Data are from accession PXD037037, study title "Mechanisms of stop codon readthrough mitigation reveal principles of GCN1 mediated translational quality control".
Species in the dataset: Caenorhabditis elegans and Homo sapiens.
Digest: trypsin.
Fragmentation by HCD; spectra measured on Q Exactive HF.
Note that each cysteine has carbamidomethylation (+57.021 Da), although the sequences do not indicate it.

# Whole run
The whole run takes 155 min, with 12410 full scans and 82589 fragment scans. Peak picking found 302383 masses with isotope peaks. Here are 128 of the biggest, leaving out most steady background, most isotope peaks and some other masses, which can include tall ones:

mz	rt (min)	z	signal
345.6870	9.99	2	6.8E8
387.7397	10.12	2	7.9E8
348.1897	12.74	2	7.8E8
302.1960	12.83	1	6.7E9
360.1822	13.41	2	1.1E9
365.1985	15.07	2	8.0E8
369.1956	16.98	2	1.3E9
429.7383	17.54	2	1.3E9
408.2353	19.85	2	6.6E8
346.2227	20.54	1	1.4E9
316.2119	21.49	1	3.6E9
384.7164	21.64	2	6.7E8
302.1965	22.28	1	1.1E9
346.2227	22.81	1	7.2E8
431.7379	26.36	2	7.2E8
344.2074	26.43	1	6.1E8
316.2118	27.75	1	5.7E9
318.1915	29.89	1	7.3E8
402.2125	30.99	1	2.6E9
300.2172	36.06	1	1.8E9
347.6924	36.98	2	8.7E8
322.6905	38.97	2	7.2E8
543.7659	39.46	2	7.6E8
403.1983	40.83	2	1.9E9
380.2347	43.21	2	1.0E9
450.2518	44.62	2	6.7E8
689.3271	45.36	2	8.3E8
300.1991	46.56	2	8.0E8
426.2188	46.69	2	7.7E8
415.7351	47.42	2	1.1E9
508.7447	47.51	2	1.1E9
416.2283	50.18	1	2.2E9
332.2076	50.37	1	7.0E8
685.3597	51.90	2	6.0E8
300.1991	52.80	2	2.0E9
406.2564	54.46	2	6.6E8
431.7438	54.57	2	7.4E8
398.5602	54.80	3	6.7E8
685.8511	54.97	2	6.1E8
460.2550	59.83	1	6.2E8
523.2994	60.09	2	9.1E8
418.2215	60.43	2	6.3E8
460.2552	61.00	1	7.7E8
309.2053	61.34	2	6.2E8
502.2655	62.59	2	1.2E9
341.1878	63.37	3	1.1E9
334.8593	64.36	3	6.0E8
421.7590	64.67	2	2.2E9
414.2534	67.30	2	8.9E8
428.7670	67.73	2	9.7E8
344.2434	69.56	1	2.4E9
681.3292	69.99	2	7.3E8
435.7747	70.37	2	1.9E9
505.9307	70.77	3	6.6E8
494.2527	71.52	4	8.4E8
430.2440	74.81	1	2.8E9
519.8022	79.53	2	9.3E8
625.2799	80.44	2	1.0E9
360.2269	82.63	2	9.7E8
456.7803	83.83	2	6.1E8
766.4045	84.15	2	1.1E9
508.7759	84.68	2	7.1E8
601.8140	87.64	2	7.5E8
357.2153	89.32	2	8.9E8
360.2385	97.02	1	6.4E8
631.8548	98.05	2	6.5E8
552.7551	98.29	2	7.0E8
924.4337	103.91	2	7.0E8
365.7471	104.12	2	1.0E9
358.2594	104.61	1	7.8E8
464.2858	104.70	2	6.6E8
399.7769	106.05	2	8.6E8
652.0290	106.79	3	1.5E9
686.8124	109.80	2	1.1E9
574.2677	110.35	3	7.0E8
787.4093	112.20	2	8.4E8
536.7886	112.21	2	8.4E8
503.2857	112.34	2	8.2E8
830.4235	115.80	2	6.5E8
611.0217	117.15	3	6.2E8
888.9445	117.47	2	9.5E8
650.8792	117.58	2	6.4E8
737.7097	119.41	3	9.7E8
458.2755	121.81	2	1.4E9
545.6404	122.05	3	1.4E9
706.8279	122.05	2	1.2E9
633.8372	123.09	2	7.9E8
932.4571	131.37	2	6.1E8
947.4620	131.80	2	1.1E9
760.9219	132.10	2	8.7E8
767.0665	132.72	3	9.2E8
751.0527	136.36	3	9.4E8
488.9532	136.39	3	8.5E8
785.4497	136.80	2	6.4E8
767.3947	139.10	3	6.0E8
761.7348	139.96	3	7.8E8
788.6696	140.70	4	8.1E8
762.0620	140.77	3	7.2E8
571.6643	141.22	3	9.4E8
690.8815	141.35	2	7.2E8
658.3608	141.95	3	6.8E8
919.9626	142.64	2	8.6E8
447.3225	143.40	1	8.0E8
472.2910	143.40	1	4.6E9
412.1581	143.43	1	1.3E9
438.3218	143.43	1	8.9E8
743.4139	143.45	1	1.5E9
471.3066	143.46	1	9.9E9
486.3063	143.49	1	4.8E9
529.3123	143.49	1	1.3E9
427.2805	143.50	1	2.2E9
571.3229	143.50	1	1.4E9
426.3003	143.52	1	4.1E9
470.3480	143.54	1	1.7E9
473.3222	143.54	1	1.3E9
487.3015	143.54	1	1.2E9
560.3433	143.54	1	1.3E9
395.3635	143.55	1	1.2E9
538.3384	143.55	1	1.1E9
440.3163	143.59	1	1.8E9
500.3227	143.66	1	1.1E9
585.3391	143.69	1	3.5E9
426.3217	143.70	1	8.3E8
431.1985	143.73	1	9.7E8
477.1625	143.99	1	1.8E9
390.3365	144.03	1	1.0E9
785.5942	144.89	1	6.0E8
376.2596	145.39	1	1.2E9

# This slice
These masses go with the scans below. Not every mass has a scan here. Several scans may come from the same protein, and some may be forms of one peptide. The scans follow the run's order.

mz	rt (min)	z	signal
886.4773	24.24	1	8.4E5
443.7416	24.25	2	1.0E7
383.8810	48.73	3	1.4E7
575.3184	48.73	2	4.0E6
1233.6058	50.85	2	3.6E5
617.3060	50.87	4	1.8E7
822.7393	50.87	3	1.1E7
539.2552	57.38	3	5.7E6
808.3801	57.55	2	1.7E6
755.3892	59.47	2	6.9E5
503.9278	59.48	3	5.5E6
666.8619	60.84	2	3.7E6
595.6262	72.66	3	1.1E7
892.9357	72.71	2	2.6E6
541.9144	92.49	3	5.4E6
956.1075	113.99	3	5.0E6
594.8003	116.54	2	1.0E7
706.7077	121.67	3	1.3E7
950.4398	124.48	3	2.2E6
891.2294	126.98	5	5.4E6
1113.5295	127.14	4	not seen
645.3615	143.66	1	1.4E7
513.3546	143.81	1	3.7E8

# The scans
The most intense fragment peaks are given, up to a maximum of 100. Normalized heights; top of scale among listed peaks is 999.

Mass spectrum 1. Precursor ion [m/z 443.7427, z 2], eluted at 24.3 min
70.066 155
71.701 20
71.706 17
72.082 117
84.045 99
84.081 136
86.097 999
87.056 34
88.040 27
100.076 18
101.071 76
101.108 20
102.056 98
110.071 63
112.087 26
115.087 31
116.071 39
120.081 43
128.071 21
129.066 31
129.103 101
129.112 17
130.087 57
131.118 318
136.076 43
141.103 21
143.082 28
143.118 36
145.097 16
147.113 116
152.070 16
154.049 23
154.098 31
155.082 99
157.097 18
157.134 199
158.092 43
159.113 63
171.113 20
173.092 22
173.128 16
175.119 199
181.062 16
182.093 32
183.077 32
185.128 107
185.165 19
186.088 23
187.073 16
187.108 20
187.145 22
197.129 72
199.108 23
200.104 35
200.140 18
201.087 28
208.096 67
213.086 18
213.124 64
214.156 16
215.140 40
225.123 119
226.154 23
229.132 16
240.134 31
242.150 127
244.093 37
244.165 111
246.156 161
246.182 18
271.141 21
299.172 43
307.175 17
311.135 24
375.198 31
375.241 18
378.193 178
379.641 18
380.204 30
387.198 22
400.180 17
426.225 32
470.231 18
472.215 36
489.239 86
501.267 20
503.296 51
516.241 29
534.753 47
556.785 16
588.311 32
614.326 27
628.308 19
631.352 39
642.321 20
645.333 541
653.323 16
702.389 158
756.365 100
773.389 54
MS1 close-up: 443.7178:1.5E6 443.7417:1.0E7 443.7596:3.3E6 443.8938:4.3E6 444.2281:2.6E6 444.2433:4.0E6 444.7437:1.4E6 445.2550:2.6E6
Possible sequences:
1. LQGVNEAR - 99%
Source protein: Spectrin alpha chain (spc-1, G4S034)
Identified fragments:
* 86.10 = Imm-L/I
* 645.33 = y6
* 175.12 = y1
* 378.19 = y7-H2O^2
* 246.16 = y2
* 242.15 = b2
* 225.12 = b2-NH3
* 72.08 = Imm-V
* 129.10 = internal-GV-CO
* 756.37 = y7-NH3
* 84.05 = Imm-E-H2O
* 102.06 = Imm-E
* 489.24 = y4
* 101.07 = Imm-Q
* 773.39 = y7
* 299.17 = b3
* 158.09 = y1-NH3
* 244.09 = internal-NE
* 472.22 = y4-NH3
* 87.06 = Imm-N
* 183.08 = internal-EA-H2O
* 588.31 = y5
* 375.20 = y3
* 201.09 = internal-EA
* 112.09 = Imm-R-NH3
* 186.09 = internal-QG
* 173.09 = internal-EA-CO
* 387.20 = y7^2
* 271.14 = internal-GVN
* 628.31 = y6-NH3
* 157.10 = internal-GV
* 129.11 = Imm-R
* 400.18 = internal-GVNE
* 229.13 = y2-NH3
* 214.16 = a2

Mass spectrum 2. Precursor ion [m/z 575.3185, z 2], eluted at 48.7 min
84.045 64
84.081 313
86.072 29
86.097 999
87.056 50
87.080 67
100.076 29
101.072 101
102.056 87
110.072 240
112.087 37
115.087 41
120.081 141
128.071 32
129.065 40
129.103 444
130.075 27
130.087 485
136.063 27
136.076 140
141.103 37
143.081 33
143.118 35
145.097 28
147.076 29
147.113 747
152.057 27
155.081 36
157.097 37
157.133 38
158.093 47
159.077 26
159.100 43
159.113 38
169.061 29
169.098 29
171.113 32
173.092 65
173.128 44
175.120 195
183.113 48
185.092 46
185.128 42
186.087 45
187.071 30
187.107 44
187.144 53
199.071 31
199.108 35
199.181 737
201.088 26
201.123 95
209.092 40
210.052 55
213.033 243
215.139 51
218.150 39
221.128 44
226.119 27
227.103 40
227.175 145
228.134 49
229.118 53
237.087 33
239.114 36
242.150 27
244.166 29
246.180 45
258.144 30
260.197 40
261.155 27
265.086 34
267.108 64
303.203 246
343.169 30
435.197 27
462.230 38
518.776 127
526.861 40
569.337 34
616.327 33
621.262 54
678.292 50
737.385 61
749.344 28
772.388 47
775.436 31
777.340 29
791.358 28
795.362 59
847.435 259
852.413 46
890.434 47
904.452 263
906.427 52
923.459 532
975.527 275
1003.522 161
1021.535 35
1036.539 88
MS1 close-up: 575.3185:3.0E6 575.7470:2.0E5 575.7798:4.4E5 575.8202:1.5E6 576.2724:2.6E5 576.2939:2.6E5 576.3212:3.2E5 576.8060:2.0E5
Possible sequences:
1. LIADRYDGVK - 99%
Source protein: Spectrin alpha chain (spc-1, G4S034)
Identified fragments:
* 86.10 = Imm-L/I
* 147.11 = y1
* 199.18 = a2
* 923.46 = y8
* 130.09 = y1-NH3
* 129.10 = y1-H2O
* 84.08 = Imm-K-NH3
* 975.53 = a9
* 904.45 = b8
* 847.44 = b7
* 303.20 = y3
* 1003.52 = b9
* 227.18 = b2
* 136.08 = Imm-Y
* 518.78 = y9^2
* 1036.54 = y9
* 737.39 = y6
* 906.43 = y8-NH3
* 852.41 = y7
* 246.18 = y2
* 185.13 = internal-IA
* 462.23 = y8^2
* 157.13 = internal-IA-CO
* 157.10 = internal-GV
* 112.09 = Imm-R-NH3
* 569.34 = b5
* 187.07 = internal-AD
* 435.20 = internal-DRY
* 159.08 = internal-AD-CO

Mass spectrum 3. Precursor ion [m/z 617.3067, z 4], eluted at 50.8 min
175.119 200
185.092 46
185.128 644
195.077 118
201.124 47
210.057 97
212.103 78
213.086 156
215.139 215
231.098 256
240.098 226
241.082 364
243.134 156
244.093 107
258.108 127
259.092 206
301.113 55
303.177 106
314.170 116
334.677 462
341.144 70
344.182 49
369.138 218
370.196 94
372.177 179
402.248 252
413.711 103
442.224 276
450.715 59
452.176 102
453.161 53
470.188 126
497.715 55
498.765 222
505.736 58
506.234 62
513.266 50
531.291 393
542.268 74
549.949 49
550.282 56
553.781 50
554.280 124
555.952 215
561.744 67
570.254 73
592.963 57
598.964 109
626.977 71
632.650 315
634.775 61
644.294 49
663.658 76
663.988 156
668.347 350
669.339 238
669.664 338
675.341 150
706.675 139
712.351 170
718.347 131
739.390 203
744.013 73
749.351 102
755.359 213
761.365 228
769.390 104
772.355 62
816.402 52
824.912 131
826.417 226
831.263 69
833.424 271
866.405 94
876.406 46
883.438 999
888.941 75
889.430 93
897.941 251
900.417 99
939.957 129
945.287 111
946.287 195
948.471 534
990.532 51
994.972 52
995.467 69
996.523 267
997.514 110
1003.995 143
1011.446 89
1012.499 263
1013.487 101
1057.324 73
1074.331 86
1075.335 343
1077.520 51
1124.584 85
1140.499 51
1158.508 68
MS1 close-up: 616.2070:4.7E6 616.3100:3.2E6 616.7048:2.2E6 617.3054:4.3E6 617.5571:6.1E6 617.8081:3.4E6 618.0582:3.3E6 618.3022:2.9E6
Possible sequences:
1. ALEEQTEQREQQLGSAHEVQR - 99%
Source protein: Spectrin alpha chain (spc-1, G4S034)
Identified fragments:
* 883.44 = y8
* 185.13 = b2
* 948.47 = y16^2
* 334.68 = y5^2
* 531.29 = y4
* 241.08 = internal-EE-H2O
* 668.35 = y5
* 632.65 = y16^3
* 442.22 = y8^2
* 833.42 = y14^2
* 996.52 = y9
* 1012.50 = y17^2
* 231.10 = internal-TE
* 402.25 = y3
* 897.94 = y15^2
* 761.37 = y19^3
* 826.42 = y7
* 240.10 = internal-EQ-H2O
* 498.77 = y9^2
* 215.14 = internal-LE-CO
* 555.95 = y14^3
* 259.09 = internal-EE
* 739.39 = y6
* 175.12 = y1
* 372.18 = internal-LEE
* 213.09 = internal-TE-H2O
* 243.13 = internal-LE
* 675.34 = y17^3
* 1004.00 = y17-NH3^2
* 824.91 = y14-NH3^2
* 718.35 = y18^3
* 939.96 = y16-NH3^2
* 258.11 = internal-EQ
* 554.28 = y10-NH3^2
* 314.17 = b3
* 598.96 = y15^3
* 303.18 = y2
* 769.39 = y13^2
* 413.71 = y7^2
* 370.20 = y6^2
* 866.41 = y8-NH3
* 889.43 = y15-NH3^2
* 1124.58 = y10
* 888.94 = y15-H2O^2
* 542.27 = internal-QREQ
* 513.27 = y13^3

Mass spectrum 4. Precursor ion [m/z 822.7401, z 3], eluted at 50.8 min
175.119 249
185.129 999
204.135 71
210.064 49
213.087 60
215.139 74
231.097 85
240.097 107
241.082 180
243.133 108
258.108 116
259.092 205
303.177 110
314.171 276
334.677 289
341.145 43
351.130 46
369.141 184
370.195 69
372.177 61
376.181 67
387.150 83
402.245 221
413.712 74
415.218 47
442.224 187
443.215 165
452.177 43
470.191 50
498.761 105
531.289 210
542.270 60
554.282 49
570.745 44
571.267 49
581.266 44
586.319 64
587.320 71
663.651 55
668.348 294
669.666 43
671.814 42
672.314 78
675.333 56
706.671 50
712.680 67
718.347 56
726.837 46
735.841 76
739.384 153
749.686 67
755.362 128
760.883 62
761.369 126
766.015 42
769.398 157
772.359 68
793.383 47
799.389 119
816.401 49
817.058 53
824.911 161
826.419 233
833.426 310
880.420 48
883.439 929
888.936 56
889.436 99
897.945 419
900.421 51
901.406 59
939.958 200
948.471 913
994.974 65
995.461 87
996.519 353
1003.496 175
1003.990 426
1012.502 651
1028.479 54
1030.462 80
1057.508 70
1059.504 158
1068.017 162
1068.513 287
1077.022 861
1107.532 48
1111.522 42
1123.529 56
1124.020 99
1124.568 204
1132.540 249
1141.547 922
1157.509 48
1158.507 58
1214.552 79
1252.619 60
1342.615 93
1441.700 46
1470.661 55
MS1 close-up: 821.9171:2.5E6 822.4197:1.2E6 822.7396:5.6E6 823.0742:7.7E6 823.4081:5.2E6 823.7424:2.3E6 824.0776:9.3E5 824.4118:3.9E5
The same neutral mass as scan 3, in a different charge state and at about the same time. The peaks in common include scan 3's y9^2, y10, y13^2, y14^2, y15^2, y16^2, y17^2 and y18^3.
Possible sequences:
1. ALEEQTEQREQQLGSAHEVQR - 99%
Source protein: Spectrin alpha chain (spc-1, G4S034)
Identified fragments:
* 185.13 = b2
* 883.44 = y8
* 1141.55 = y19^2
* 948.47 = y16^2
* 1077.02 = y18^2
* 1012.50 = y17^2
* 1003.99 = y17-NH3^2
* 897.95 = y15^2
* 996.52 = y9
* 833.43 = y14^2
* 668.35 = y5
* 334.68 = y5^2
* 1068.51 = y18-H2O^2 isotope
* 314.17 = b3
* 175.12 = y1
* 1132.54 = y19-H2O^2
* 826.42 = y7
* 402.25 = y3
* 531.29 = y4
* 259.09 = internal-EE
* 1124.57 = y10
* 939.96 = y16-NH3^2
* 442.22 = y8^2
* 369.14 = internal-EEQ-H2O
* 241.08 = internal-EE-H2O
* 1003.50 = y17-H2O^2
* 443.22 = b4
* 1068.02 = y18-H2O^2
* 824.91 = y14-NH3^2
* 769.40 = y13^2
* 739.38 = y6
* 258.11 = internal-EQ
* 303.18 = y2
* 243.13 = internal-LE
* 240.10 = internal-EQ-H2O
* 498.76 = y9^2
* 889.44 = y15-NH3^2
* 1342.62 = b11
* 231.10 = internal-TE
* 387.15 = internal-EEQ
* 1214.55 = b10
* 672.31 = b6
* 735.84 = b12^2
* 215.14 = internal-LE-CO
* 413.71 = y7^2
* 370.20 = y6^2
* 760.88 = y13-NH3^2
* 372.18 = internal-LEE
* 1252.62 = y11
* 542.27 = internal-QREQ
* 213.09 = internal-TE-H2O
* 888.94 = y15-H2O^2
* 718.35 = y18^3
* 1470.66 = b12
* 817.06 = p-NH3^3
* 554.28 = y10-NH3^2
* 571.27 = b5
* 415.22 = a4
* 726.84 = b12-H2O^2
* 671.81 = b11^2

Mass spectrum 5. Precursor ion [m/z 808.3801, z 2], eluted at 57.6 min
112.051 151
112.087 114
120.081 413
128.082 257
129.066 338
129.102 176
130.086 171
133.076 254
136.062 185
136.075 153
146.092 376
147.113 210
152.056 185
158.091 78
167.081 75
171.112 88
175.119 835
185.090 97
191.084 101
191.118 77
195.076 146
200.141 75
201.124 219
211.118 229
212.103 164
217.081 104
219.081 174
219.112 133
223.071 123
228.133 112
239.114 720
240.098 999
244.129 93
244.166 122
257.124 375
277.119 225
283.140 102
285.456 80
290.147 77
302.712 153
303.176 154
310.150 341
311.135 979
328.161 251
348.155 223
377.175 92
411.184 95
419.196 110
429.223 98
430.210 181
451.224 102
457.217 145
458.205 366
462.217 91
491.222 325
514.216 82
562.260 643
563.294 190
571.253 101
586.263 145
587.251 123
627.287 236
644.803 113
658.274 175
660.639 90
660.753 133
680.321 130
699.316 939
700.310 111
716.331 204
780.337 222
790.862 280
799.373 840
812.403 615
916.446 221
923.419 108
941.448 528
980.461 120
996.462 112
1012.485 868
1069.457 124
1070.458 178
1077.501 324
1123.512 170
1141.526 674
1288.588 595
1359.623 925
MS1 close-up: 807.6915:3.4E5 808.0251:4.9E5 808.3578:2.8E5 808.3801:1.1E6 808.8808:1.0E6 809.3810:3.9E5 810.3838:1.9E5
Possible sequences:
1. QQAFEAELHANSDR - 99%
Source protein: Spectrin alpha chain (spc-1, G4S034)
Identified fragments:
* 240.10 = b2-NH3
* 311.14 = b3-NH3
* 699.32 = y6
* 1359.62 = y12
* 1012.49 = y9
* 799.37 = p-H2O^2
* 175.12 = y1
* 239.11 = b2-H2O
* 1141.53 = y10
* 562.26 = y5
* 812.40 = y7
* 1288.59 = y11
* 941.45 = y8
* 120.08 = Imm-F
* 257.12 = b2
* 458.21 = b4-NH3
* 310.15 = b3-H2O
* 491.22 = y4
* 328.16 = b3
* 277.12 = internal-FE
* 348.16 = internal-AFE
* 658.27 = b6-NH3
* 1123.51 = y10-H2O
* 457.22 = b4-H2O
* 586.26 = b5-H2O
* 219.11 = internal-AF
* 680.32 = y12^2
* 587.25 = b5-NH3
* 112.09 = Imm-R-NH3
* 644.80 = y11^2
* 419.20 = internal-AFEA
* 377.18 = y3
* 462.22 = y8-H2O^2
* 158.09 = y1-NH3
* 290.15 = y2
* 191.12 = internal-AF-CO

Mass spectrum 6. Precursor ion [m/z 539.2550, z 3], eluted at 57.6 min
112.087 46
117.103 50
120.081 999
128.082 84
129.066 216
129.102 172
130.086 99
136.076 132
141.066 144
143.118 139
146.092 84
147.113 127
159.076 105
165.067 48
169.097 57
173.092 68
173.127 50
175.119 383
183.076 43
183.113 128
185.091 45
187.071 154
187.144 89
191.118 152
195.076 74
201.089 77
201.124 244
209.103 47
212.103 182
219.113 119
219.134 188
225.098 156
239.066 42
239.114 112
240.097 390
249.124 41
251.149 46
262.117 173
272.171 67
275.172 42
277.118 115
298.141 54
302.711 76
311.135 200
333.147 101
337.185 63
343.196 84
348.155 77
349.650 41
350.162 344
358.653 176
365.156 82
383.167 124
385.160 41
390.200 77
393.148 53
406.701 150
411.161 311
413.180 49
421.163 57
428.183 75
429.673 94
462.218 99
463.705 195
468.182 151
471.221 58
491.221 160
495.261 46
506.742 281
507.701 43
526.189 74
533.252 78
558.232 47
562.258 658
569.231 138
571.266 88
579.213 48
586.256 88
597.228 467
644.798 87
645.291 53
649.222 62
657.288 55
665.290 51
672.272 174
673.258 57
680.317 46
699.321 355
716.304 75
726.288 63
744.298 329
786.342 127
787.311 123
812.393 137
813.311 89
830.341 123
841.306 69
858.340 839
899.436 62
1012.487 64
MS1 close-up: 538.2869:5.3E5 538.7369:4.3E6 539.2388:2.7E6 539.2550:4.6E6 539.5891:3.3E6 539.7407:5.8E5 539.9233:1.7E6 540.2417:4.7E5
The same neutral mass as scan 5, in a different charge state and at about the same time. Recurring here: that scan's y1, y4, y5, y6, y7, y9, y11^2 and y12^2.
Possible sequences:
1. QQAFEAELHANSDR - 99%
Source protein: Spectrin alpha chain (spc-1, G4S034)
Identified fragments:
* 120.08 = Imm-F
* 562.26 = y5
* 240.10 = b2-NH3
* 175.12 = y1
* 699.32 = y6
* 350.16 = y6^2
* 506.74 = y9^2
* 311.14 = b3-NH3
* 491.22 = y4
* 406.70 = y7^2
* 812.39 = y7
* 786.34 = b7-H2O
* 239.11 = b2-H2O
* 462.22 = y8-H2O^2
* 586.26 = b5-H2O
* 571.27 = y10^2
* 644.80 = y11^2
* 533.25 = p-H2O^3
* 348.16 = internal-AFE
* 1012.49 = y9
* 899.44 = b8-H2O
* 471.22 = y8^2
* 680.32 = y12^2
* 112.09 = Imm-R-NH3

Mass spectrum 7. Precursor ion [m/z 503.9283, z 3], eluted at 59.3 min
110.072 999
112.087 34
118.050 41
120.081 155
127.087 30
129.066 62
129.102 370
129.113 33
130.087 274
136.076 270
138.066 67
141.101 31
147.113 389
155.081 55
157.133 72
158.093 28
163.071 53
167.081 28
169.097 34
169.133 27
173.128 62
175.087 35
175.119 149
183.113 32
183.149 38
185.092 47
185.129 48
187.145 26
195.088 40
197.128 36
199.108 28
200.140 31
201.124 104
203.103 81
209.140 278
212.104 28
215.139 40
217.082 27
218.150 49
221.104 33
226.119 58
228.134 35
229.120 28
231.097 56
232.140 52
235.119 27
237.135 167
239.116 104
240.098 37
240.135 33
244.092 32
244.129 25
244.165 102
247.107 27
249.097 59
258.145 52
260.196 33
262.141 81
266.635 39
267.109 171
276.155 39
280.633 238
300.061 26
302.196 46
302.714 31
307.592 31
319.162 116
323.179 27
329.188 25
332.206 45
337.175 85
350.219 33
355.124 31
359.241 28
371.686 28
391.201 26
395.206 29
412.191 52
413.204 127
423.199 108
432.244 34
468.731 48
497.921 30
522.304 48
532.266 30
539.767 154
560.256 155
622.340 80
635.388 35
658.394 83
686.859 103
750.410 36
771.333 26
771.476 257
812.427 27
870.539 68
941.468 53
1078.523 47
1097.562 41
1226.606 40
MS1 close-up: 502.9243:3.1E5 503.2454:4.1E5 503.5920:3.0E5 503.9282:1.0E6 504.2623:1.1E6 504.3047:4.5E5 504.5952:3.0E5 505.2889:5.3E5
Possible sequences:
1. HEGVERDLAALGDK - 99%
Source protein: Spectrin alpha chain (spc-1, G4S034)
Identified fragments:
* 110.07 = Imm-H
* 147.11 = y1
* 129.10 = y1-H2O
* 130.09 = y1-NH3
* 267.11 = b2
* 539.77 = b10^2
* 319.16 = y3
* 423.20 = b4
* 239.12 = a2
* 686.86 = y13^2
* 262.14 = y2
* 622.34 = y12^2
* 249.10 = b2-H2O
* 412.19 = b7^2
* 468.73 = b8^2
* 1078.52 = b10
* 432.24 = y4
* 112.09 = Imm-R-NH3
* 129.11 = Imm-R
* 497.92 = p-H2O^3
* 395.21 = a4
* 212.10 = b4^2
* 244.13 = y2-H2O
Likely interfering peptide: HVILLAEGR [z=2] - y1 175.12, y2 232.14, b2 237.14, b3 350.22, y6 658.39, y7 771.48, y8 870.54

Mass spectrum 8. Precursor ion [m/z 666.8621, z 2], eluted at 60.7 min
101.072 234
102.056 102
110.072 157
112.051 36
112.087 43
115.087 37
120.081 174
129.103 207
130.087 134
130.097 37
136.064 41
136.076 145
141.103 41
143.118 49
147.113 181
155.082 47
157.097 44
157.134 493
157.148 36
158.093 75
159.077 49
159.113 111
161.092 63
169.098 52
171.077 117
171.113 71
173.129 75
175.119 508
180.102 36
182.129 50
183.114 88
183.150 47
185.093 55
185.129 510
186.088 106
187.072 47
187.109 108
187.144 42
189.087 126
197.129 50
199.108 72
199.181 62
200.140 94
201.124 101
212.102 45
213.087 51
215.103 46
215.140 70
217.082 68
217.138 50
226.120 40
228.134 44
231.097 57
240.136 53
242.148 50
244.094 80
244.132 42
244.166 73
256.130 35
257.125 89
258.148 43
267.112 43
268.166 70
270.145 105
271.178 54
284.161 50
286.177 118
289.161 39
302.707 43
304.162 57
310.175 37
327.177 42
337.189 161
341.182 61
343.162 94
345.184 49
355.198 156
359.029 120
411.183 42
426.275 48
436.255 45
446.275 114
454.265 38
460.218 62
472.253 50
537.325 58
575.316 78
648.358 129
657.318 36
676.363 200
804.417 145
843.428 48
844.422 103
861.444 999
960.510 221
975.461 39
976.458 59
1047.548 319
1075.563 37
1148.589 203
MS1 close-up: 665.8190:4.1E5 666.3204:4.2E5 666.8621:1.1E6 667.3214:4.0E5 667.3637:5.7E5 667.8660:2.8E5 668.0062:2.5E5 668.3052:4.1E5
Possible sequences:
1. ALTSVGQTETAVR - 99%
Source protein: Spectrin alpha chain (spc-1, G4S034)
Identified fragments:
* 861.44 = y8
* 185.13 = b2
* 175.12 = y1
* 157.13 = a2
* 1047.55 = y10
* 101.07 = Imm-Q
* 960.51 = y9
* 129.10 = internal-VG-CO
* 1148.59 = y11
* 676.36 = y6
* 355.20 = b4-H2O
* 804.42 = y7
* 189.09 = internal-TS
* 286.18 = b3
* 171.08 = internal-TS-H2O
* 446.28 = y4
* 159.11 = internal-SV-CO
* 187.11 = internal-SV
* 186.09 = internal-GQ
* 844.42 = y8-NH3
* 102.06 = Imm-E
* 575.32 = y5
* 158.09 = y1-NH3
* 171.11 = internal-AV
* 215.14 = internal-LT
* 268.17 = b3-H2O
* 161.09 = internal-TS-CO
* 231.10 = internal-TE
* 169.10 = internal-SV-H2O
* 213.09 = internal-TE-H2O
* 197.13 = internal-LT-H2O
* 143.12 = internal-AV-CO
* 843.43 = y8-H2O
* 157.10 = internal-VG
* 112.09 = Imm-R-NH3
* 187.14 = internal-LT-CO
* 244.13 = internal-SVG
* 226.12 = internal-SVG-H2O
* 454.27 = b5-H2O

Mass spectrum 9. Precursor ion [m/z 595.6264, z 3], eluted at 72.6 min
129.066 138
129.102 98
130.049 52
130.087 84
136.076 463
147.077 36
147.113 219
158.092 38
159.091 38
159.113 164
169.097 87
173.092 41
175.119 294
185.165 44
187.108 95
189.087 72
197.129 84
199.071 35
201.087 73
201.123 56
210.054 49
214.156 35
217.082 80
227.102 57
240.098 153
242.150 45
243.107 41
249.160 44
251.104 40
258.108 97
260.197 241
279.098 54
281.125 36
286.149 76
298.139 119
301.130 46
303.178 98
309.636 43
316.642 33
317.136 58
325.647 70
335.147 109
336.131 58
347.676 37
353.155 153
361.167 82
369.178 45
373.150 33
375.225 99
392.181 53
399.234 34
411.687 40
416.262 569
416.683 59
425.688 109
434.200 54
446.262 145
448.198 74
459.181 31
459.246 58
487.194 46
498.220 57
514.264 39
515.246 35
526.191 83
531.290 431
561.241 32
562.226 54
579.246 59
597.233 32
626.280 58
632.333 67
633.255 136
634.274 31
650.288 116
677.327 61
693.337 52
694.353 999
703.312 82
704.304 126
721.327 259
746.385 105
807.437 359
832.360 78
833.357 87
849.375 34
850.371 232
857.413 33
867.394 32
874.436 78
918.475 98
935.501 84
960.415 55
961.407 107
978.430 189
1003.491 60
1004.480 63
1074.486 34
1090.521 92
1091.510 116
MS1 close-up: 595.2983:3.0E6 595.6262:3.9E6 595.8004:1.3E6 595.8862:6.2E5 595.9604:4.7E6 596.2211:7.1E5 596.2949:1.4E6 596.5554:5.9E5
Possible sequences:
1. QSHPEAAEQIYDLQR - 99%
Source protein: Spectrin alpha chain (spc-1, G4S034)
Identified fragments:
* 694.35 = y5
* 416.26 = y3
* 136.08 = Imm-Y
* 531.29 = y4
* 807.44 = y6
* 175.12 = y1
* 721.33 = b7
* 850.37 = b8
* 978.43 = b9
* 353.16 = b3
* 240.10 = internal-EQ-H2O
* 704.30 = b7-NH3
* 298.14 = internal-PEA
* 650.29 = b6
* 1091.51 = b10
* 335.15 = b3-H2O
* 425.69 = b8^2
* 961.41 = b9-NH3
* 918.48 = y7-NH3
* 303.18 = y2
* 258.11 = internal-EQ
* 935.50 = y7
* 703.31 = b7-H2O
* 361.17 = b7^2
* 832.36 = b8-H2O
* 286.15 = y2-NH3
* 201.09 = internal-EA
* 325.65 = b6^2
* 677.33 = y5-NH3
* 579.25 = b5
* 416.68 = b8-H2O^2
* 459.25 = y7-H2O^2
* 336.13 = b3-NH3
* 626.28 = internal-PEAAEQ
* 317.14 = b6-NH3^2
* 498.22 = internal-PEAAE
* 227.10 = internal-PE
* 960.42 = b9-H2O
* 279.10 = internal-YD
* 562.23 = b5-NH3
* 392.18 = internal-IYD
* 693.34 = a7
* 369.18 = internal-PEAA
* 242.15 = internal-QI
* 173.09 = internal-EA-CO
* 251.10 = internal-YD-CO
* 514.26 = y4-NH3
* 158.09 = y1-NH3
* 347.68 = y5^2
* 281.13 = b5-H2O^2
* 199.07 = b2-NH3
* 214.16 = internal-QI-CO
* 1074.49 = b10-NH3
* 399.23 = y3-NH3
* 316.64 = b6-H2O^2
* 561.24 = b5-H2O

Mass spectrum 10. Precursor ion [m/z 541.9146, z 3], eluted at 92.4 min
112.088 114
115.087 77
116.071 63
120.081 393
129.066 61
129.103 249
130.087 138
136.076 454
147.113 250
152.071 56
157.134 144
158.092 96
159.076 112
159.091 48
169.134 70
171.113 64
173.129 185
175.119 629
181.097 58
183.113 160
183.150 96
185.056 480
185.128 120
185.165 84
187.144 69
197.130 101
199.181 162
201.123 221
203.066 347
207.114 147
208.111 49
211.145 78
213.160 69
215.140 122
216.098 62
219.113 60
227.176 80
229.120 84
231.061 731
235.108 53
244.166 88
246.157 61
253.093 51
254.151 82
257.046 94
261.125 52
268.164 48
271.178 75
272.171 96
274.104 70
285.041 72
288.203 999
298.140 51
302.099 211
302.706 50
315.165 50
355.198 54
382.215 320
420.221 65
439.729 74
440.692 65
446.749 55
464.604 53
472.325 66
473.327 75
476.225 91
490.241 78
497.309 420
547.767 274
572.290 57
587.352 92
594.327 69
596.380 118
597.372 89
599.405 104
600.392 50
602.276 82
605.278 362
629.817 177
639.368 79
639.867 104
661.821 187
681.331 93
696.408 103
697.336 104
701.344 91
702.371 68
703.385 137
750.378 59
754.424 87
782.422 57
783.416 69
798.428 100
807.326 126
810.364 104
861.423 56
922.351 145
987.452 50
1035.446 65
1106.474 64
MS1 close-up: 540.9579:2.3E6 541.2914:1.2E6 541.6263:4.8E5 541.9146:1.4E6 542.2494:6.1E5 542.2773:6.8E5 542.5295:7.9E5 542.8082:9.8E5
Possible sequences:
1. DDALDSEDFGRDLR - 99%
Source protein: Spectrin alpha chain (spc-1, G4S034)
Identified fragments:
* 288.20 = y2
* 231.06 = b2
* 175.12 = y1
* 120.08 = Imm-F
* 605.28 = y10^2
* 203.07 = a2
* 382.22 = y6^2
* 547.77 = y9^2
* 302.10 = b3
* 661.82 = y11^2
* 112.09 = Imm-R-NH3
* 697.34 = y12^2
* 158.09 = y1-NH3
* 476.23 = internal-DFGR
* 271.18 = y2-NH3
* 439.73 = y7^2
* 274.10 = a3
* 861.42 = y7-NH3

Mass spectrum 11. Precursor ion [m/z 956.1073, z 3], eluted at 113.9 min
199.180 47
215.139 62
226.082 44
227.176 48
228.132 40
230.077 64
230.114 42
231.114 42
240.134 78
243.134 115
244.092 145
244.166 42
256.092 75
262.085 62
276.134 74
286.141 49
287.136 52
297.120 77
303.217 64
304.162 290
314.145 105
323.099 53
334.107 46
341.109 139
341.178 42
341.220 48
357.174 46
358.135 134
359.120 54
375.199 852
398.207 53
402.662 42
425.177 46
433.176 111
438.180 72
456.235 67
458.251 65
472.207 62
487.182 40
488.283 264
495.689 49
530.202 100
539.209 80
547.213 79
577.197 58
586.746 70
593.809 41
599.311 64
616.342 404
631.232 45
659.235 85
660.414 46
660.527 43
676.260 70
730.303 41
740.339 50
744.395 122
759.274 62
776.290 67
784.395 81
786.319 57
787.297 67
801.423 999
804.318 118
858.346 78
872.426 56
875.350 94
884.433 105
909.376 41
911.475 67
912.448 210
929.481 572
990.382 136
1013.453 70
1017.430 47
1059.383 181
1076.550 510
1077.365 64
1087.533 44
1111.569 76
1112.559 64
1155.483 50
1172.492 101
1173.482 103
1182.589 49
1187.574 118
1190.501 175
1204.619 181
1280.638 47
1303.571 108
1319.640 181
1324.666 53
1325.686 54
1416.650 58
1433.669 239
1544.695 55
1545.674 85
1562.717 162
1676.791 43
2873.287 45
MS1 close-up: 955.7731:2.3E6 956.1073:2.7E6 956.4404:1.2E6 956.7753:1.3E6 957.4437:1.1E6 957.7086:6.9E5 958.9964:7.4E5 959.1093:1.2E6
Possible sequences:
1. VGEM(ox)NEQADSLLENDQFQGQQIAER as its M+1 isotope - 99%
Source protein: Spectrin alpha chain (spc-1, G4S034)
Identified fragments:
* 801.42 = y7
* 375.20 = y3
* 929.48 = y8
* 1076.55 = y9
* 616.34 = y5
* 304.16 = y2
* 488.28 = y4
* 1433.67 = y12
* 912.45 = y8-NH3
* 1319.64 = y11
* 1204.62 = y10
* 1190.50 = b11
* 1562.72 = y13
* 244.09 = internal-NE
* 341.11 = internal-END-H2O
* 990.38 = b9
* 358.14 = internal-NDQ
* 744.40 = y6
* 1187.57 = y10-NH3
* 804.32 = b7
* 243.13 = internal-LE
* 433.18 = b4
* 1303.57 = b12
* 314.15 = internal-QGQ
* 1173.48 = b11-NH3
* 1172.49 = b11-H2O
* 875.35 = b8
* 659.24 = b6-NH3
* 1545.67 = y13-NH3
* 784.40 = y7-NH3
* 547.21 = b5
* 276.13 = internal-QF
* 676.26 = b6
* 911.48 = y8-H2O
* 787.30 = b7-NH3
* 456.24 = y8-H2O^2
* 230.08 = internal-ND
* 599.31 = y5-NH3
* 262.09 = internal-M(ox)N
* 215.14 = internal-LE-CO
* 472.21 = internal-LEND
* 1416.65 = y12-NH3
* 786.32 = b7-H2O
* 1544.70 = y13-H2O
* 359.12 = internal-END
* 287.14 = y2-NH3
* 286.14 = b3
* 227.18 = internal-LL
* 199.18 = internal-LL-CO
* 334.11 = internal-GEM(ox)
* 226.08 = internal-NE-H2O
* 593.81 = y10-H2O^2
* 487.18 = internal-ENDQ

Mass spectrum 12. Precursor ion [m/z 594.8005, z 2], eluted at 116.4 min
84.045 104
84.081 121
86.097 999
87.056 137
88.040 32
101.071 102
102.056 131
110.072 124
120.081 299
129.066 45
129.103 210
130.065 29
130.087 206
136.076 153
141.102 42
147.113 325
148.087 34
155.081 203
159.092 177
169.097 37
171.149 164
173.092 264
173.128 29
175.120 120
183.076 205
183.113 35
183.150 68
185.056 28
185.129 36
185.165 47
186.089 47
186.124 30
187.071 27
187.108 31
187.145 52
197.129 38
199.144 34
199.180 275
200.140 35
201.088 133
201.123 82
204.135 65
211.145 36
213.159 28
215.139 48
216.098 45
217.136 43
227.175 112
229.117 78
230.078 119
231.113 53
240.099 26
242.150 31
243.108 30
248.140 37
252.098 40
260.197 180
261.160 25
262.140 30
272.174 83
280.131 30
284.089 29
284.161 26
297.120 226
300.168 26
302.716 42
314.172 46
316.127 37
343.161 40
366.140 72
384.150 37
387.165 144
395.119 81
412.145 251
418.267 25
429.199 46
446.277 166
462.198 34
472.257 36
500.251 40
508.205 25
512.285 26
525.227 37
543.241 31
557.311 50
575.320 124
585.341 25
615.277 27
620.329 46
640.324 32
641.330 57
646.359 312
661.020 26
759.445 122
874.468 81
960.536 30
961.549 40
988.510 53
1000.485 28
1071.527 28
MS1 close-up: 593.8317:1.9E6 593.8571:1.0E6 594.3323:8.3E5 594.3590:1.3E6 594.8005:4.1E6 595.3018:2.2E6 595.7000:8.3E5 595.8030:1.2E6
Possible sequences:
1. EANDLAEWIK - 99%
Source protein: Spectrin alpha chain (spc-1, G4S034)
Identified fragments:
* 86.10 = Imm-L/I
* 147.11 = y1
* 646.36 = y5
* 173.09 = a2
* 412.15 = b4-H2O
* 297.12 = b3-H2O
* 129.10 = y1-H2O
* 130.09 = y1-NH3
* 183.08 = b2-H2O
* 260.20 = y2
* 159.09 = Imm-W
* 446.28 = y3
* 387.17 = internal-AEW
* 87.06 = Imm-N
* 201.09 = b2
* 102.06 = a1
* 575.32 = y4
* 759.45 = y6
* 84.08 = Imm-K-NH3
* 230.08 = internal-ND
* 84.05 = Imm-E-H2O
* 201.12 = internal-DL-CO
* 874.47 = y7
* 229.12 = internal-DL
* 988.51 = y8
* 557.31 = y4-H2O
* 186.09 = internal-AN
* 429.20 = internal-DLAE
* 314.17 = internal-LAE
* 500.25 = internal-LAEW
* 343.16 = internal-NDL
* 525.23 = b5-H2O
* 316.13 = internal-EW
* 185.13 = internal-LA
* 88.04 = Imm-D
* 543.24 = b5

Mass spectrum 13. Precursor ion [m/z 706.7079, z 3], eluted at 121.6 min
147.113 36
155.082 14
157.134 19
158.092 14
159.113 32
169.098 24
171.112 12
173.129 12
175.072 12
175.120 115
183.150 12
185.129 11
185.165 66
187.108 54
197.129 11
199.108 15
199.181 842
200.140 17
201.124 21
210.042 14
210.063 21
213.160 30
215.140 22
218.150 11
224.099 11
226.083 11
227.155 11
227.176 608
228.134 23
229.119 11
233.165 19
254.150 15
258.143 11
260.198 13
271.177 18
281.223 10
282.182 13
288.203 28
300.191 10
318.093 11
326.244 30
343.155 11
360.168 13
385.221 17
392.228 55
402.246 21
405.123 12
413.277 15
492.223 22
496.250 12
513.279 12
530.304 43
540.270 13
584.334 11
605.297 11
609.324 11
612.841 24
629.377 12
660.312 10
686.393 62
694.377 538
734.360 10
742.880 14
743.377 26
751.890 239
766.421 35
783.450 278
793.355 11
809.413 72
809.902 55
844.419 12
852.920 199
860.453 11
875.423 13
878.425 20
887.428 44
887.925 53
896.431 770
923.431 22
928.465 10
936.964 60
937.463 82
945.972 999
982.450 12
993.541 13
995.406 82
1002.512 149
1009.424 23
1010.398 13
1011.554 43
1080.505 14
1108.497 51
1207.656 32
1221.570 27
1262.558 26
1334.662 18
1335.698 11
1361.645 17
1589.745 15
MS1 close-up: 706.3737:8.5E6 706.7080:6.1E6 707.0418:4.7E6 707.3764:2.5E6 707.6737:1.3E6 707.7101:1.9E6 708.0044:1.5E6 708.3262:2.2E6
Possible sequences:
1. LLVSSDDYGRDLPGVQNLR as its M+1 isotope - 99%
Source protein: Spectrin alpha chain (spc-1, G4S034)
Identified fragments:
* 945.97 = y17^2
* 199.18 = a2
* 896.43 = y16^2
* 227.18 = b2
* 694.38 = y12^2
* 783.45 = y7
* 751.89 = y13^2
* 852.92 = y15^2
* 1002.51 = y18^2
* 175.12 = y1
* 937.46 = y17-NH3^2
* 185.17 = internal-LV-CO
* 686.39 = y6
* 936.96 = y17-H2O^2
* 392.23 = y7^2
* 187.11 = internal-VS
* 887.93 = y16-NH3^2
* 887.43 = y16-H2O^2
* 530.30 = y4
* 1011.55 = y9
* 766.42 = y7-NH3
* 159.11 = internal-VS-CO
* 1207.66 = y11-NH3
* 213.16 = internal-LV
* 326.24 = b3
* 288.20 = y2
* 1221.57 = b11
* 743.38 = y13-NH3^2
* 169.10 = internal-VS-H2O
* 612.84 = y11^2
* 228.13 = internal-VQ
* 492.22 = internal-DYGR
* 402.25 = y3
* 201.12 = internal-DL-CO
* 1334.66 = b12
* 271.18 = y2-NH3
* 385.22 = y3-NH3
* 200.14 = internal-VQ-CO
* 254.15 = internal-PGV
* 413.28 = b4
* 158.09 = y1-NH3
* 155.08 = internal-PG
* 742.88 = y13-H2O^2
* 282.18 = internal-LVS-H2O
* 875.42 = b8-H2O
* 993.54 = y9-H2O
* 629.38 = y5
* 496.25 = internal-PGVQN
* 513.28 = y4-NH3
* 405.12 = internal-SSDD
* 175.07 = internal-SS
* 229.12 = internal-DL
* 318.09 = internal-SDD
* 584.33 = y10^2
* 300.19 = internal-LVS

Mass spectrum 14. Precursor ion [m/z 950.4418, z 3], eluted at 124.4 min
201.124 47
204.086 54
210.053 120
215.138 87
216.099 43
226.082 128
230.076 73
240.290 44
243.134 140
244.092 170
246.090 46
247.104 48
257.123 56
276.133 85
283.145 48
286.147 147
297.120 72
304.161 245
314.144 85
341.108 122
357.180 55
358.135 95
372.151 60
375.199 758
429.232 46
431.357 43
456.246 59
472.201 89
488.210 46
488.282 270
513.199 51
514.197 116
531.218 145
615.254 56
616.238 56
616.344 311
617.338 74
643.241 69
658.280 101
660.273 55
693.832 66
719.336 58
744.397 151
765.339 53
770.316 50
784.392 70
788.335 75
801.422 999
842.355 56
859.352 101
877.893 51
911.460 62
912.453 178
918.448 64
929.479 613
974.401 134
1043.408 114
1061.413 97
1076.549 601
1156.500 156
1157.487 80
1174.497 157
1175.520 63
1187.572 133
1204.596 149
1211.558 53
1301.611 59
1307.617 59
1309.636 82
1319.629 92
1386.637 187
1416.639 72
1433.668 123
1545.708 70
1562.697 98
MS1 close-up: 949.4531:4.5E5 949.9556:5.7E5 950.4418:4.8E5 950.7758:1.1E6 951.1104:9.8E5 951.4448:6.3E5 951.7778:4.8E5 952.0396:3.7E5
Possible sequences:
1. VGEMNEQADSLLENDQFQGQQIAER - 99%
Source protein: Spectrin alpha chain (spc-1, G4S034)
Identified fragments:
* 801.42 = y7
* 375.20 = y3
* 929.48 = y8
* 1076.55 = y9
* 616.34 = y5
* 488.28 = y4
* 304.16 = y2
* 912.45 = y8-NH3
* 244.09 = internal-NE
* 1174.50 = b11
* 1156.50 = b11-H2O
* 744.40 = y6
* 1204.60 = y10
* 286.15 = y2-H2O
* 531.22 = b5
* 243.13 = internal-LE
* 974.40 = b9
* 1187.57 = y10-NH3
* 226.08 = internal-NE-H2O
* 1433.67 = y12
* 514.20 = b5-NH3
* 1043.41 = b10-H2O
* 859.35 = b8
* 1562.70 = y13
* 1061.41 = b10
* 358.14 = internal-NDQ
* 1319.63 = y11
* 472.20 = internal-LEND
* 215.14 = internal-LE-CO
* 314.14 = internal-QGQ
* 276.13 = internal-QF
* 1157.49 = b11-NH3
* 788.34 = b7
* 230.08 = internal-ND
* 1416.64 = b13
* 784.39 = y7-NH3
* 1545.71 = y13-NH3
* 643.24 = b6-NH3
* 911.46 = y8-H2O
* 372.15 = internal-NEQ
* 456.25 = y8-H2O^2
* 1301.61 = y11-H2O
* 257.12 = internal-QQ
* 660.27 = b6
* 770.32 = b7-H2O
* 201.12 = internal-SL
* 429.23 = internal-DSLL
* 246.09 = internal-MN
* 216.10 = internal-NE-CO

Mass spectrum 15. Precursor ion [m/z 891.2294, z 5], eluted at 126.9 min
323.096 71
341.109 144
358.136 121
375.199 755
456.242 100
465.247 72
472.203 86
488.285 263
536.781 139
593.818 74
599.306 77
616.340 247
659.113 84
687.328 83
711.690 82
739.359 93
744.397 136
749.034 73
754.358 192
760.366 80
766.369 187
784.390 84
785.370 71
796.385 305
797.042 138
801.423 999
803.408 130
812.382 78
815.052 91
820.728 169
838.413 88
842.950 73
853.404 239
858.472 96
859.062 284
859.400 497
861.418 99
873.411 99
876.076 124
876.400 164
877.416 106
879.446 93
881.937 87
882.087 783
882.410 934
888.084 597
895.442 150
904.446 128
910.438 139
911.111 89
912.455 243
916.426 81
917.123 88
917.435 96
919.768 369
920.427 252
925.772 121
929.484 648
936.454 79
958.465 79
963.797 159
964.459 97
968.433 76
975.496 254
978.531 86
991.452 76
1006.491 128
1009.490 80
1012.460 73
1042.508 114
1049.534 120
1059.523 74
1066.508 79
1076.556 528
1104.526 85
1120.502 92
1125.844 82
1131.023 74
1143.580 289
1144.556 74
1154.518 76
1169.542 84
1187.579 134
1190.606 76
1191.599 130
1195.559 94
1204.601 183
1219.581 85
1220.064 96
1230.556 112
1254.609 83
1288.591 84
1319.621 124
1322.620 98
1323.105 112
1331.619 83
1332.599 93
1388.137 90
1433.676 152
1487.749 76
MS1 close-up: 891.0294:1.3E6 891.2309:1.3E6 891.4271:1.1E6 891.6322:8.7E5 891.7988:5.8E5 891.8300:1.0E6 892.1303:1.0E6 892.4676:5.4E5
Possible sequences:
1. HSLLEADIVAHQDRVGEM(ox)NEQADSLLENDQFQGQQIAER as its M+2 isotope - 95%
Source protein: Spectrin alpha chain (spc-1, G4S034)
Identified fragments:
* 801.42 = y7
* 375.20 = y3
* 929.48 = y8
* 888.08 = b24^3
* 1076.56 = y9
* 859.40 = b23^3 isotope
* 859.06 = b23^3
* 488.29 = y4
* 616.34 = y5
* 912.46 = y8-NH3
* 754.36 = b20^3
* 766.37 = b7
* 1204.60 = y10
* 820.73 = b22^3
* 1433.68 = y12
* 797.04 = b21^3
* 744.40 = y6
* 1187.58 = y10-NH3
* 1006.49 = b27^3
* 1319.62 = y11
* 358.14 = internal-NDQ
* 925.77 = b25^3
* 1323.11 = b24-NH3^2
* 456.24 = y8-H2O^2
* 1322.62 = b24-H2O^2
* 879.45 = b8
* 1388.14 = b25^2
* 838.41 = y14^2
* 978.53 = b9
* 472.20 = internal-LEND
* 784.39 = y7-NH3
* 1331.62 = b24^2
* 1009.49 = b18^2
* 1066.51 = b19^2
* 599.31 = y5-NH3
* 1059.52 = y9-NH3
* 593.82 = b11^2
* 1131.02 = b20^2
* 842.95 = b15^2
* 465.25 = y8^2

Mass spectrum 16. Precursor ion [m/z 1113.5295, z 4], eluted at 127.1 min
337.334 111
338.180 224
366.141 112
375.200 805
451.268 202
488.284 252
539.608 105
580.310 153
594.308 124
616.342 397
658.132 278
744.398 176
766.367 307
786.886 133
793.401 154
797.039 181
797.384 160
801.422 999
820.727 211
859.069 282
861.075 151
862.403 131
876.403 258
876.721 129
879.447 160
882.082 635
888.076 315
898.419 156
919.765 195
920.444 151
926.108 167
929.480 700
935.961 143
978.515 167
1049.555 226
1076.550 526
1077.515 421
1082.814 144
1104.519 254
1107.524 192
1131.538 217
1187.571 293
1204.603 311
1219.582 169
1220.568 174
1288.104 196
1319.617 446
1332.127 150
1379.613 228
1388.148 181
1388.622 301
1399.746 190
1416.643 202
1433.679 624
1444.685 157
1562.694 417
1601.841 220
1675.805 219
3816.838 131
Possible sequences:
1. HSLLEADIVAHQDRVGEM(ox)NEQADSLLENDQFQGQQIAER as its M+1 isotope - 50%
2. HSLLEADIVAHQDRVGEM(ox)N(deam)EQADSLLENDQFQGQQIAER - 20%
3. HSLLEADIVAHQDR(cit)VGEM(ox)NEQADSLLENDQFQGQQIAER - 10%
4. other - 20%
Source protein: Spectrin alpha chain (spc-1, G4S034)
Identified fragments (best match):
* 801.42 = y7
* 375.20 = y3
* 929.48 = y8
* 1433.68 = y12
* 1076.55 = y9
* 1319.62 = y11
* 1562.69 = y13
* 616.34 = y5
* 888.08 = b24^3
* 1204.60 = y10
* 766.37 = b7
* 1187.57 = y10-NH3
* 859.07 = b23^3
* 488.28 = y4
* 1379.61 = b25-NH3^2
* 1049.56 = b10
* 338.18 = b3
* 1675.81 = y14
* 820.73 = b22^3
* 451.27 = b4
* 1416.64 = y12-NH3
* 1288.10 = b23^2
* 1388.15 = b25^2
* 797.04 = b21^3
* 744.40 = y6
* 978.52 = b9
* 879.45 = b8
* 1444.69 = b26^2
* 793.40 = b14^2
* 580.31 = b5
* 935.96 = b17^2

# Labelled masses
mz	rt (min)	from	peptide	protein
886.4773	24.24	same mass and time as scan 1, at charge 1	LQGVNEAR	spc-1
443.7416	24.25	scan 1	LQGVNEAR	spc-1
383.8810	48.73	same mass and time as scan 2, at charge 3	LIADRYDGVK	spc-1
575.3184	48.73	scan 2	LIADRYDGVK	spc-1
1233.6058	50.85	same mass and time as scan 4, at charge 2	ALEEQTEQREQQLGSAHEVQR	spc-1
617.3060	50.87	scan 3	ALEEQTEQREQQLGSAHEVQR	spc-1
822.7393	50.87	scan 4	ALEEQTEQREQQLGSAHEVQR	spc-1
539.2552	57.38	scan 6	QQAFEAELHANSDR	spc-1
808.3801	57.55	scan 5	QQAFEAELHANSDR	spc-1
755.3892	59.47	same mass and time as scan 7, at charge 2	HEGVERDLAALGDK	spc-1
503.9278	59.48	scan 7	HEGVERDLAALGDK	spc-1
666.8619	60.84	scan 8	ALTSVGQTETAVR	spc-1
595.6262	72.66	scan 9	QSHPEAAEQIYDLQR	spc-1
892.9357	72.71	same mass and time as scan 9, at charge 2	QSHPEAAEQIYDLQR	spc-1
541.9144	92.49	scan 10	DDALDSEDFGRDLR	spc-1
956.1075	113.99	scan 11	VGEM(ox)NEQADSLLENDQFQGQQIAER as its M+1 isotope	spc-1
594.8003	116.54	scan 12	EANDLAEWIK	spc-1
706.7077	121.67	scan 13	LLVSSDDYGRDLPGVQNLR as its M+1 isotope	spc-1
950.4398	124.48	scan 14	VGEMNEQADSLLENDQFQGQQIAER	spc-1
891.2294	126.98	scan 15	HSLLEADIVAHQDRVGEM(ox)NEQADSLLENDQFQGQQIAER as its M+2 isotope	spc-1
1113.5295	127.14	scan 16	HSLLEADIVAHQDRVGEM(ox)NEQADSLLENDQFQGQQIAER as its M+1 isotope (modification uncertain)	spc-1
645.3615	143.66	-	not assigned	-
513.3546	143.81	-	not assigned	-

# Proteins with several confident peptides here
- Scans 1, 2, 3, 4, 5, 6, 7, 8, 9, 10, 11, 12, 13, 14, 15 and 16: 12 peptides of Spectrin alpha chain (spc-1, G4S034). These scans cover residues 1093-1102, 1150-1162, 1176-1196, 1212-1225, 1234-1247, 1260-1274, 1379-1386, 1549-1562, 1657-1695, 1698-1707 and 1742-1760 of its 2427 residues.